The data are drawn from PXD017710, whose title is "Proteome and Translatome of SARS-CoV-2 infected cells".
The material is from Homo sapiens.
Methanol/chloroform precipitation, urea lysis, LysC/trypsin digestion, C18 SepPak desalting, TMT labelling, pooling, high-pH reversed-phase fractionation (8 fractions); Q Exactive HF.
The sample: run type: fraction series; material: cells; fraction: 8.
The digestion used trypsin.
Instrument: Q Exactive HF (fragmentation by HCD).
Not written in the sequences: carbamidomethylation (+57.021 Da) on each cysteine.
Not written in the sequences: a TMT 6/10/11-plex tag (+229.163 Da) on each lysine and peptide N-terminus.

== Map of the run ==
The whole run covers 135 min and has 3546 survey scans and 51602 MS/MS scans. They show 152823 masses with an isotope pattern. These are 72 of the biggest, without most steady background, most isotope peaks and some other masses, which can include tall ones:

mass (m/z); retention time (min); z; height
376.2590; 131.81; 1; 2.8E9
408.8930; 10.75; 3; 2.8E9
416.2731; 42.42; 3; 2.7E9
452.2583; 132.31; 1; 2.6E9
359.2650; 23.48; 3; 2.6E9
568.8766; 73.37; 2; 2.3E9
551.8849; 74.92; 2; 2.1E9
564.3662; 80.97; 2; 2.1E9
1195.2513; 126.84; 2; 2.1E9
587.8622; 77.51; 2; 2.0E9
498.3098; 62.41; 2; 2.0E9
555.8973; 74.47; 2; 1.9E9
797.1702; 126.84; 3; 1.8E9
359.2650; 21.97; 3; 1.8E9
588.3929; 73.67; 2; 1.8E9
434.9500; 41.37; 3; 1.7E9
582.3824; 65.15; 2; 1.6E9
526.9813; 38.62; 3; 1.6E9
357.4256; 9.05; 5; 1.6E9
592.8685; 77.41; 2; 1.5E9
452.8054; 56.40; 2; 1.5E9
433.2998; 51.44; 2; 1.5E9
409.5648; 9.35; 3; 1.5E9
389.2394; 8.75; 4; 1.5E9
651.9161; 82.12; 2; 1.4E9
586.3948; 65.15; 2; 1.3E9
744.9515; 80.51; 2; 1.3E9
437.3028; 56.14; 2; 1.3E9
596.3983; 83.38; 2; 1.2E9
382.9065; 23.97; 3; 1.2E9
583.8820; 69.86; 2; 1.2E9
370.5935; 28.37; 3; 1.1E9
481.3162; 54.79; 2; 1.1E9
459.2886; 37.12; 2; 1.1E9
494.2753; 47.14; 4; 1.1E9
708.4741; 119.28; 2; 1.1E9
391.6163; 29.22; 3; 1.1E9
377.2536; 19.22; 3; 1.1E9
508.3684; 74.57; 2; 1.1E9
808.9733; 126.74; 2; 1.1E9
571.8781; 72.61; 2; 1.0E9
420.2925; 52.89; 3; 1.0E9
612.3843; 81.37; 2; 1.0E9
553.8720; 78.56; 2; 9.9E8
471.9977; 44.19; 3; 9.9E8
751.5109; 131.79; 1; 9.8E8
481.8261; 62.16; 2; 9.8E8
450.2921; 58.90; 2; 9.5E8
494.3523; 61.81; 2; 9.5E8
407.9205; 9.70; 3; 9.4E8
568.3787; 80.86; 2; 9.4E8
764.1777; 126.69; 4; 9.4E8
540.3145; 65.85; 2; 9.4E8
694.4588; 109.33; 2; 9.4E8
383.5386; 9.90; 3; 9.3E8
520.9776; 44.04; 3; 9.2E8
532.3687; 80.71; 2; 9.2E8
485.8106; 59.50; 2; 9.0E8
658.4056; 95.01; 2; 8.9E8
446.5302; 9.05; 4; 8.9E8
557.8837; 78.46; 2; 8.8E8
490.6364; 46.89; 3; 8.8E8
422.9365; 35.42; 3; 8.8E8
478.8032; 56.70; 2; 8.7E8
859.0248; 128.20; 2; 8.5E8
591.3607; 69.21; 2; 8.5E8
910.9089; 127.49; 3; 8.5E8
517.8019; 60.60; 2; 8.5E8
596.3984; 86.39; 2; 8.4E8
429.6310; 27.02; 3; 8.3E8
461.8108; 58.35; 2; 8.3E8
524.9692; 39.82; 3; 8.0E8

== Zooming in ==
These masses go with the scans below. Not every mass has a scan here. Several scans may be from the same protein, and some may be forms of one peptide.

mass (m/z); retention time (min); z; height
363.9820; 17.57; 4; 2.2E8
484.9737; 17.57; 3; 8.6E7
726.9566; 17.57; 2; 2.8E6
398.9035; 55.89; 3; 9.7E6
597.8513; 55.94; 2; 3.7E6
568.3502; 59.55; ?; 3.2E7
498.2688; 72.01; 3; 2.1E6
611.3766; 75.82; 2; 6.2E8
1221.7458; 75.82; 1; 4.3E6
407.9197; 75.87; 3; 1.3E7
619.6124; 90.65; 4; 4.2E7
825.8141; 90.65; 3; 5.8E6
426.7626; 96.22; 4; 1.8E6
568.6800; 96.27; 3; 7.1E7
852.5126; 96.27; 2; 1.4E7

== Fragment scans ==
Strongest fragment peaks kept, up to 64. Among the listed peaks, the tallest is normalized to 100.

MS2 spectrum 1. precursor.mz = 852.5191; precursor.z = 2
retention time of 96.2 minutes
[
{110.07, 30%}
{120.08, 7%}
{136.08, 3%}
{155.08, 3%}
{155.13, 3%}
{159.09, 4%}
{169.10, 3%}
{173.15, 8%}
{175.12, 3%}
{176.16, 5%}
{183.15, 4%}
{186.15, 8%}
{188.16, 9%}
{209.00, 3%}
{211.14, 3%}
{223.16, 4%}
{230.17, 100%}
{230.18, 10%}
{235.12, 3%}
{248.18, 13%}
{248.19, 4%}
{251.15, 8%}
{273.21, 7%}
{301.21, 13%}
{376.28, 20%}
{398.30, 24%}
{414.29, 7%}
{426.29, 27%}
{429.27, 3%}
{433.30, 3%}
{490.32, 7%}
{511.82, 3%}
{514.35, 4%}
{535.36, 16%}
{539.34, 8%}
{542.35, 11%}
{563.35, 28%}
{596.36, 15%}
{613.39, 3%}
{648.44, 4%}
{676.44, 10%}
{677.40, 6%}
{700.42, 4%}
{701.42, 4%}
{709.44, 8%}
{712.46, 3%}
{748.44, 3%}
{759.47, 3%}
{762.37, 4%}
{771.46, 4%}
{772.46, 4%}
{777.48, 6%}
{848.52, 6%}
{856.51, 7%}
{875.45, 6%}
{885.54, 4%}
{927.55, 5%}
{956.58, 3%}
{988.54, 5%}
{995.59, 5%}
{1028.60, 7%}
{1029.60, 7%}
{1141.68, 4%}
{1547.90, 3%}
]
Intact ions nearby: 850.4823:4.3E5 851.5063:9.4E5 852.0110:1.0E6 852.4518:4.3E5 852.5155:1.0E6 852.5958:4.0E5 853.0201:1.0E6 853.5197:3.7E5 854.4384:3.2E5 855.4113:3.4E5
Putative peptide: PVHLTAFLGYK
ID confidence: 99%
Marked peaks: Imm-H = 110.07 | Imm-F = 120.08 | Imm-Y = 136.08 | HL-CO internal = 223.16 | intact tag = 230.17 | HL internal = 251.15 | y1 = 376.28 | a2 = 398.30 | b2 = 426.29 | a3 = 535.36 | y2 = 539.34 | b3 = 563.35 | y3 = 596.36 | a4 = 648.44 | b4 = 676.44 | y4 = 709.44 | b5-H2O = 759.47 | b5 = 777.48 | b6 = 848.52 | y5 = 856.51 | y6 = 927.55 | b7 = 995.59 | y7 = 1028.60 | y7 isotope = 1029.60 | y8 = 1141.68

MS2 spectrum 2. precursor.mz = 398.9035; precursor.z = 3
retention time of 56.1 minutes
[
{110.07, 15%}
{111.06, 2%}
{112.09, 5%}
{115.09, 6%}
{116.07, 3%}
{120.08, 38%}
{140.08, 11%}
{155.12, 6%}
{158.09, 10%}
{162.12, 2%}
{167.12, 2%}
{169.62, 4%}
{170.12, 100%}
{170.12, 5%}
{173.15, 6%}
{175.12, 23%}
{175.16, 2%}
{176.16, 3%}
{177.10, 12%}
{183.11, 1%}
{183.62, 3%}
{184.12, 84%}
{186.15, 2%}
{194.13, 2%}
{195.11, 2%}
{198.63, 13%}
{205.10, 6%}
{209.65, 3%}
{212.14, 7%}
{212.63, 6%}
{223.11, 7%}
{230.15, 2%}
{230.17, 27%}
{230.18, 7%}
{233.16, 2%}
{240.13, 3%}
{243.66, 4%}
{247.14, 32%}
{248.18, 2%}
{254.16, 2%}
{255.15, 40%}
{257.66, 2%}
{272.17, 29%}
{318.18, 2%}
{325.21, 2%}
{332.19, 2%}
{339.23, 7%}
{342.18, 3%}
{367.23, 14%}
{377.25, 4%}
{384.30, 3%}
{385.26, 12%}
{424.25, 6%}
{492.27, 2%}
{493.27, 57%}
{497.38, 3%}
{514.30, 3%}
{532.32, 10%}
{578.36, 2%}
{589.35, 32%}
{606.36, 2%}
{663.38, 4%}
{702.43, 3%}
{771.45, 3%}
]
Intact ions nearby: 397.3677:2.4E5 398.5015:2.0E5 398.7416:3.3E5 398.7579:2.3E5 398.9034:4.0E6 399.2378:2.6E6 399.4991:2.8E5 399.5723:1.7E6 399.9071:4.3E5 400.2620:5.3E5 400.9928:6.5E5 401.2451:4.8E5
Putative peptide: HGS[Dehydrated]LGFLPR
ID confidence: 90%
Marked peaks: Imm-H = 110.07 | Imm-R-NH3 = 112.09 | Imm-F = 120.08 | S[Dehydrated]L-CO internal = 155.12 | y1-NH3 = 158.09 | y1 = 175.12 | GF-CO internal = 177.10 | S[Dehydrated]L internal = 183.11 | b1^2 = 184.12 | GF internal = 205.10 | b2^2 = 212.63 | intact tag = 230.17 | GS[Dehydrated]L internal = 240.13 | b3^2 = 247.14 | y2-H2O = 254.16 | y2-NH3 = 255.15 | y2 = 272.17 | LGF internal = 318.18 | b5^2 = 332.19 | a1 = 339.23 | b1 = 367.23 | y3 = 385.26 | b2 = 424.25 | b3 = 493.27 | y4 = 532.32 | a4 = 578.36 | y5 = 589.35 | b4 = 606.36 | b5 = 663.38 | y6 = 702.43 | y7 = 771.45

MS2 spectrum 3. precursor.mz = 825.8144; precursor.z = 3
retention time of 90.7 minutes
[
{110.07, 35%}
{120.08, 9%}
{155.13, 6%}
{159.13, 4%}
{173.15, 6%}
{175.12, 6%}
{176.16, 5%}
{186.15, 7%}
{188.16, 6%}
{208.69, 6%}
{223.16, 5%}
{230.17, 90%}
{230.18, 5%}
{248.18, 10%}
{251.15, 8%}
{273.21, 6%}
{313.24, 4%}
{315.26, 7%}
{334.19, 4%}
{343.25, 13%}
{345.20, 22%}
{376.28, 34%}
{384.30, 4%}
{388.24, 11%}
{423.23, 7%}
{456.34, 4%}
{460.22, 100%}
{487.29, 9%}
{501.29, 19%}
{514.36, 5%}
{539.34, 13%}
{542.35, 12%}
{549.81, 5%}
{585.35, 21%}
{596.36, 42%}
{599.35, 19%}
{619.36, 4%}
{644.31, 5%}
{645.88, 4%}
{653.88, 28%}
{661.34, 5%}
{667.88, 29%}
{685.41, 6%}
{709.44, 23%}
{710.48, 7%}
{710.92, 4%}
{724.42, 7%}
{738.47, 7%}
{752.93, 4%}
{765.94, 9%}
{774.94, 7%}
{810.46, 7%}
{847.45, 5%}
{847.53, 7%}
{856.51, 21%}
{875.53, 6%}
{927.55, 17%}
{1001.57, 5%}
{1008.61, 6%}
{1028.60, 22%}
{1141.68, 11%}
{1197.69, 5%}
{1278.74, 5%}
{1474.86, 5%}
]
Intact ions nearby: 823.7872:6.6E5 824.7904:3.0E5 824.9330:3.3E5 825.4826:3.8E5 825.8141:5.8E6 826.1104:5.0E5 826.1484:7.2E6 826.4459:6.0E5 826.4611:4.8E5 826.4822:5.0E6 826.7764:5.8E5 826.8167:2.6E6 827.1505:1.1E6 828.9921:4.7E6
Against scan 1, the neutral mass is about 771.40 Da heavier. Recurring here: that scan's y1, y2, y3, y4, y5, y6, y7 and y8. Shifted by that mass: that scan's b2 to 1197.69 (b7 here).
Putative peptide: DDPSKPVHLTAFLGYK
ID confidence: 99%
Marked peaks: Imm-H = 110.07 | Imm-F = 120.08 | HL-CO internal = 223.16 | intact tag = 230.17 | HL internal = 251.15 | PVH internal = 334.19 | b1 = 345.20 | y1 = 376.28 | HLTA internal = 423.23 | b2 = 460.22 | b5^2 = 501.29 | y2 = 539.34 | PSK internal = 542.35 | b6^2 = 549.81 | y3 = 596.36 | b7^2 = 599.35 | PVHLTA internal = 619.36 | b4 = 644.31 | b8^2 = 667.88 | y4 = 709.44 | b9^2 = 724.42 | PSKPV internal = 738.47 | b10-H2O^2 = 765.94 | b10^2 = 774.94 | b11^2 = 810.46 | y5 = 856.51 | PSKPVH internal = 875.53 | y6 = 927.55 | b5 = 1001.57 | y14^2 = 1008.61 | y7 = 1028.60 | y8 = 1141.68 | b7 = 1197.69 | y9 = 1278.74 | y11 = 1474.86

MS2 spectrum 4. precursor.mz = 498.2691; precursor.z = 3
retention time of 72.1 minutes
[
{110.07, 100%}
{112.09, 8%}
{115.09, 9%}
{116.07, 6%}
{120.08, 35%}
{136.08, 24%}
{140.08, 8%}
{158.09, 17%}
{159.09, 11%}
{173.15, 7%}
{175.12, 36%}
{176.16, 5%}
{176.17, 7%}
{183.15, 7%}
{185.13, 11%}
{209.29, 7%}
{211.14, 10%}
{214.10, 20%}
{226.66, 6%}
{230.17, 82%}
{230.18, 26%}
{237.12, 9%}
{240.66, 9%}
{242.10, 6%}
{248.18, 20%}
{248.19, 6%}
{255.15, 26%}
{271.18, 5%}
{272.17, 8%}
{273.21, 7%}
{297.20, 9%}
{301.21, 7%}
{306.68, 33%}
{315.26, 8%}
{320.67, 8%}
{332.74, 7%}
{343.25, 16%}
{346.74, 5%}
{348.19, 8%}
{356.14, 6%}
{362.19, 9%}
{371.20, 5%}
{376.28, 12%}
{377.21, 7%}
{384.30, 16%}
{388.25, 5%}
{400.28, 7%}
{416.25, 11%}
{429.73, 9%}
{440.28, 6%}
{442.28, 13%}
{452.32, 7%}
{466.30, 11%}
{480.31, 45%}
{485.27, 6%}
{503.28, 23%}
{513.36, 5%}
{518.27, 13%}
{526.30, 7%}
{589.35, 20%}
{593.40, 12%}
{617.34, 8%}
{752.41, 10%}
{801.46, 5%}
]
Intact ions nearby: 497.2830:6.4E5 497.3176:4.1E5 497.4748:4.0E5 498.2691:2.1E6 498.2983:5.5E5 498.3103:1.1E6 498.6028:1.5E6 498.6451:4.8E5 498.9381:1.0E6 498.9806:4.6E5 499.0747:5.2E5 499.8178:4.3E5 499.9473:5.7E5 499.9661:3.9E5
Putative peptide: WSHTYFGLPR
ID confidence: 99%
Marked peaks: Imm-H = 110.07 | Imm-R-NH3 = 112.09 | Imm-F = 120.08 | Imm-Y = 136.08 | y1-NH3 = 158.09 | Imm-W = 159.09 | y1 = 175.12 | LP-CO internal = 183.15 | LP internal = 211.14 | intact tag = 230.17 | y2-NH3 = 255.15 | y2 = 272.17 | b3^2 = 320.67 | b4-H2O^2 = 362.19 | b4^2 = 371.20 | a1 = 388.25 | b1 = 416.25 | y4 = 442.28 | b2-H2O = 485.27 | b2 = 503.28 | y5 = 589.35 | y6 = 752.41

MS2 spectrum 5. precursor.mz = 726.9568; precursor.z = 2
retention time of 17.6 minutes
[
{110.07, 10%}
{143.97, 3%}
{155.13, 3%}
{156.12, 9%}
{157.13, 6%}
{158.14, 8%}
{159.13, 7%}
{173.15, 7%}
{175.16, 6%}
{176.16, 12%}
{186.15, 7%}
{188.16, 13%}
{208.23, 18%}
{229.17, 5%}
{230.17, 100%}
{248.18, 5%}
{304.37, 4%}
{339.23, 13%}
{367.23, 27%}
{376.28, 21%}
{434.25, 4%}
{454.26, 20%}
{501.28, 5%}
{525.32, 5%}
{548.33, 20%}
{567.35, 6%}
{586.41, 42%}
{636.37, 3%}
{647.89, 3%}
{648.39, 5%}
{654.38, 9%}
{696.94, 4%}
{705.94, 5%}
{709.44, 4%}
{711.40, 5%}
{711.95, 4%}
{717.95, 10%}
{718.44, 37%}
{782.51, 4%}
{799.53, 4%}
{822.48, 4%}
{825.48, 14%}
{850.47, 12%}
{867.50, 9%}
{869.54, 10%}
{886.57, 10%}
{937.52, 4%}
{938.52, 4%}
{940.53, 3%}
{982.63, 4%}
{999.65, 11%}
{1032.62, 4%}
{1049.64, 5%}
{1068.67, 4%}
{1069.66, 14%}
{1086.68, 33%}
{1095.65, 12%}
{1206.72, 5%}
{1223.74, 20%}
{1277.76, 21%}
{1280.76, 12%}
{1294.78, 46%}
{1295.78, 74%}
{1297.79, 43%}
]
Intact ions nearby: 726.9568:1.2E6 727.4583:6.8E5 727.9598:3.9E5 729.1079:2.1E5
Putative peptide: HSLSGRPLK
ID confidence: 99%
Marked peaks: Imm-H = 110.07 | intact tag = 230.17 | a1 = 339.23 | b1 = 367.23 | y1 = 376.28 | b6^2 = 434.25 | b2 = 454.26 | b3 = 567.35 | y3 = 586.41 | b4-H2O = 636.37 | b4 = 654.38 | b5 = 711.40 | precursor-H2O^2 = 717.95 | precursor-NH3^2 = 718.44 | y5-NH3 = 782.51 | y5 = 799.53 | b6-NH3 = 850.47 | b6 = 867.50 | y6-NH3 = 869.54 | y6 = 886.57 | y7-NH3 = 982.63 | y7 = 999.65 | y8-H2O = 1068.67 | y8-NH3 = 1069.66 | y8 = 1086.68

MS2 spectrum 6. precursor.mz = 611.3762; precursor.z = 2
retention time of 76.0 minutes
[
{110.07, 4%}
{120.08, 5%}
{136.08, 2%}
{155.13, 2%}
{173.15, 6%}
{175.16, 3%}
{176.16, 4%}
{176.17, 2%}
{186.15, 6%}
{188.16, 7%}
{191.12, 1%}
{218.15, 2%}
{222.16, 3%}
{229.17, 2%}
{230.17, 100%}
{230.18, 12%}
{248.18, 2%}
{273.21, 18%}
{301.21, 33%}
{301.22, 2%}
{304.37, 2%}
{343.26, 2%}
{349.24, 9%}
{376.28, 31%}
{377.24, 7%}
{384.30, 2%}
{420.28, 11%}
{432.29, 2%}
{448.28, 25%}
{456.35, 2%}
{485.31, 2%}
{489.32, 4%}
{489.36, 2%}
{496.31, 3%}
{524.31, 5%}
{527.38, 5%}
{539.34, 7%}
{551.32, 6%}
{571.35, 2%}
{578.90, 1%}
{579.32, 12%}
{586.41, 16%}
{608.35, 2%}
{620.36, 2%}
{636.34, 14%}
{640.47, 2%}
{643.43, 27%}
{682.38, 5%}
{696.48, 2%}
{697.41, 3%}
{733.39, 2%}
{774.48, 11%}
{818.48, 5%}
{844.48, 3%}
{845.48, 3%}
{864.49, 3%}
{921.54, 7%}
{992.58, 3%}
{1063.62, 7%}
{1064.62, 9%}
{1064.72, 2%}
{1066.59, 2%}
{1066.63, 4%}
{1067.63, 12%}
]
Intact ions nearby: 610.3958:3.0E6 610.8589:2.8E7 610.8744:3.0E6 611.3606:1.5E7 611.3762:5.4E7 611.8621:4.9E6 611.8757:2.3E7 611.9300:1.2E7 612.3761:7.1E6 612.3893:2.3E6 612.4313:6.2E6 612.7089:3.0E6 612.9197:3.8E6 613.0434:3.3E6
Putative peptide: AFMGPLK
ID confidence: 99%
Marked peaks: Imm-F = 120.08 | intact tag = 230.17 | a1 = 273.21 | b1 = 301.21 | y1 = 376.28 | a2 = 420.28 | b2 = 448.28 | y2 = 489.36 | a3 = 551.32 | b3 = 579.32 | y3 = 586.41 | a4 = 608.35 | b4 = 636.34 | y4 = 643.43 | b5 = 733.39 | y5 = 774.48 | y6 = 921.54

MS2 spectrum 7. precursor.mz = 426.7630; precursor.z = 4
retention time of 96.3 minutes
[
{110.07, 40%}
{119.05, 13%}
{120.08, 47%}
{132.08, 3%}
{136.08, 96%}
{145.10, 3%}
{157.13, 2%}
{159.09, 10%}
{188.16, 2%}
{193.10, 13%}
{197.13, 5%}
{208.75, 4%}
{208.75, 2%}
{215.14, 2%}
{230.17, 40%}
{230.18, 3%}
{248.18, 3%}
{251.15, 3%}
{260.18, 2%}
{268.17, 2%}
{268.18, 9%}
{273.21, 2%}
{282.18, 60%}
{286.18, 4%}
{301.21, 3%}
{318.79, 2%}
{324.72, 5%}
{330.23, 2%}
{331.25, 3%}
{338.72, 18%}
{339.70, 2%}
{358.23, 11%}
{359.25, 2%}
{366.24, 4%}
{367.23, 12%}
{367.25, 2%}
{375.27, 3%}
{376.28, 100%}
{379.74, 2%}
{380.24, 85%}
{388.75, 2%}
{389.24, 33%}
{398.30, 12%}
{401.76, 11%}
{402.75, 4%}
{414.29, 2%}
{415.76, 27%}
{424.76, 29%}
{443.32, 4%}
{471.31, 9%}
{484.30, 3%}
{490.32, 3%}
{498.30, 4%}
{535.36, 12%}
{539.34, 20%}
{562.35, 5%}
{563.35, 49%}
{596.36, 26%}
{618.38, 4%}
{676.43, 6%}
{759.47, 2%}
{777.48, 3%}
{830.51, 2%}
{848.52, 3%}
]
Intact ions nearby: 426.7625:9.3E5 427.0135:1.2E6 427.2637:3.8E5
The same neutral mass as scan 1, in a different charge state and at about the same time. Recurring here: that scan's b3, b4, b5, b6, y1, y2 and y3.
Putative peptide: PVHLTAFLGYK
ID confidence: 99%
Marked peaks: Imm-H = 110.07 | Imm-F = 120.08 | Imm-Y = 136.08 | LT-H2O internal = 197.13 | LT internal = 215.14 | intact tag = 230.17 | HL internal = 251.15 | b3^2 = 282.18 | y8^4 = 286.18 | b4^2 = 338.72 | y1-NH3 = 359.25 | y1 = 376.28 | b5-H2O^2 = 380.24 | b5^2 = 389.24 | a2 = 398.30 | b6-H2O^2 = 415.76 | b6^2 = 424.76 | b7^2 = 498.30 | a3 = 535.36 | y2 = 539.34 | b3 = 563.35 | y3 = 596.36 | b4 = 676.43 | b5-H2O = 759.47 | b5 = 777.48 | b6-H2O = 830.51 | b6 = 848.52

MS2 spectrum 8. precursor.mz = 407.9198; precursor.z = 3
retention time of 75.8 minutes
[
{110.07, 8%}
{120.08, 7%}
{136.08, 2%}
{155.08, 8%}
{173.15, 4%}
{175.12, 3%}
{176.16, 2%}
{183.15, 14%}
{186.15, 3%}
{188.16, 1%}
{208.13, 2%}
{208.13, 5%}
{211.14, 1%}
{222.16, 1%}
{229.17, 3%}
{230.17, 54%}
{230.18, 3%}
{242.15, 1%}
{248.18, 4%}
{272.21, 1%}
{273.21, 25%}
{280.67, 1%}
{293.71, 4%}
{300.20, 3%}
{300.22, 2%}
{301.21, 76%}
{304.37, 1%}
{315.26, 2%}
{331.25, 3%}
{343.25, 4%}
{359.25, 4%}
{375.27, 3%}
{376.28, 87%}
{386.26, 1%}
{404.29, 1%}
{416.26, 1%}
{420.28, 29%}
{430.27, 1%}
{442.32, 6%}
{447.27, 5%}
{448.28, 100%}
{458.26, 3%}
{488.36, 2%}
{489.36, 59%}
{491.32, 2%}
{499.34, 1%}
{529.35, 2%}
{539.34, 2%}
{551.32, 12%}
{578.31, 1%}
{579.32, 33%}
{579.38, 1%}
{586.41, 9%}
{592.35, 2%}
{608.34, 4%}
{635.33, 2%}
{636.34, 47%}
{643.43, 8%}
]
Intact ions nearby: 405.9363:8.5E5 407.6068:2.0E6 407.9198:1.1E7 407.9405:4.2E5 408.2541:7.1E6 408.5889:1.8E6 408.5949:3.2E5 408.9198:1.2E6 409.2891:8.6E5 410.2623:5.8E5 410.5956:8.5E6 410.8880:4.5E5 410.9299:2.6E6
Same neutral mass as scan 6, at another charge and at about the same time. Shared peaks include that scan's b1, b2, b3, b4, y1, y2, y3 and y4.
Putative peptide: AFMGPLK
ID confidence: 99%
Marked peaks: Imm-F = 120.08 | GP internal = 155.08 | PL-CO internal = 183.15 | PL internal = 211.14 | intact tag = 230.17 | a1 = 273.21 | y3^2 = 293.71 | b1 = 301.21 | y1-NH3 = 359.25 | y1 = 376.28 | a2 = 420.28 | b2-H2O = 430.27 | b2 = 448.28 | y2 = 489.36 | a3 = 551.32 | b3 = 579.32 | y3 = 586.41 | a4 = 608.34 | b4 = 636.34 | y4 = 643.43

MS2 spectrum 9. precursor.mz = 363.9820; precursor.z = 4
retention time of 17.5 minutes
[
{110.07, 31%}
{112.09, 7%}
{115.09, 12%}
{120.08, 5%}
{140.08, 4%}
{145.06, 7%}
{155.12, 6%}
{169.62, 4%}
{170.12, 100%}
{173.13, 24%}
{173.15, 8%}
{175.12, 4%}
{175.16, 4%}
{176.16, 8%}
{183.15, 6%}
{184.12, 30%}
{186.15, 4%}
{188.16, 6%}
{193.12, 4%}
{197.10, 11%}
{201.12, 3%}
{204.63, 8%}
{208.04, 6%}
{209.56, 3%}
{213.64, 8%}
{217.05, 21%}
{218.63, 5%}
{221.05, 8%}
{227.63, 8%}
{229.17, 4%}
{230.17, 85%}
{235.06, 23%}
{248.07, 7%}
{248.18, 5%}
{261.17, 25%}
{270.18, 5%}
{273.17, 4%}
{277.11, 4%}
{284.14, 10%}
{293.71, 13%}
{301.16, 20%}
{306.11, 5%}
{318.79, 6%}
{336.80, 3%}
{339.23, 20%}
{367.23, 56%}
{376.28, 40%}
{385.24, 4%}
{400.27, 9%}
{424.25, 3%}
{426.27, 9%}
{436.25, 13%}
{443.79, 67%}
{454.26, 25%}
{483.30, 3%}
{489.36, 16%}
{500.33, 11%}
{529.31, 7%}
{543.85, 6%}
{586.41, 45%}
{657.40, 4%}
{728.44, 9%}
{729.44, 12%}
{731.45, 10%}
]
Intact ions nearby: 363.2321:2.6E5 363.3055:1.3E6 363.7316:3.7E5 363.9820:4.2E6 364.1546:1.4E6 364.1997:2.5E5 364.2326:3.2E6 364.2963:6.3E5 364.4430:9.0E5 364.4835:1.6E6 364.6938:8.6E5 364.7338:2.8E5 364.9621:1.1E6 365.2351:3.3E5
Same neutral mass as scan 5, at another charge and at about the same time. Recurring here: scan 5's b1, b2, y1 and y3.
Putative peptide: HSLSGRPLK
ID confidence: 99%
Marked peaks: Imm-H = 110.07 | Imm-R-NH3 = 112.09 | SG internal = 145.06 | SL-CO internal = 173.13 | b1^2 = 184.12 | SL internal = 201.12 | b2-H2O^2 = 218.63 | b2^2 = 227.63 | intact tag = 230.17 | y3^2 = 293.71 | SGR internal = 301.16 | a1 = 339.23 | b1 = 367.23 | y1 = 376.28 | y5^2 = 400.27 | a2 = 426.27 | b2-H2O = 436.25 | y6^2 = 443.79 | b2 = 454.26 | y2 = 489.36 | y7^2 = 500.33 | y8^2 = 543.85 | y3 = 586.41

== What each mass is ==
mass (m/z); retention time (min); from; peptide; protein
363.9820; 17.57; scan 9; HSLSGRPLK; HNRNPM
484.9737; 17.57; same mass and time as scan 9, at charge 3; HSLSGRPLK; HNRNPM
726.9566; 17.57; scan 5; HSLSGRPLK; HNRNPM
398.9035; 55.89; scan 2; HGS[Dehydrated]LGFLPR; RPL3
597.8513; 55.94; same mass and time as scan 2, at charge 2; HGS[Dehydrated]LGFLPR; RPL3
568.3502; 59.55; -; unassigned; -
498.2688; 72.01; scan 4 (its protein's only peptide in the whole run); WSHTYFGLPR; UBE2V1 (or a close relative) (rests on one peptide)
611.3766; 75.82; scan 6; AFMGPLK; RPL3
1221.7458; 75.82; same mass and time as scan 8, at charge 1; AFMGPLK; RPL3
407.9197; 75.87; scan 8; AFMGPLK; RPL3
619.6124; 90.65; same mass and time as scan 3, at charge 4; DDPSKPVHLTAFLGYK; RPL3
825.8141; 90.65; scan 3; DDPSKPVHLTAFLGYK; RPL3
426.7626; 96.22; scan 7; PVHLTAFLGYK; RPL3 (or a close relative)
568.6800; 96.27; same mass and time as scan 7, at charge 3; PVHLTAFLGYK; RPL3 (or a close relative)
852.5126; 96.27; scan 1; PVHLTAFLGYK; RPL3 (or a close relative)

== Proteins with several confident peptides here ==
- Scans 1, 2, 3, 6, 7 and 8: 4 peptides of Large ribosomal subunit protein uL3 (RPL3, P39023). These scans cover residues 11-19, 35-50 and 387-393 of its 403 residues. 1 of the peptides could also come from a close relative.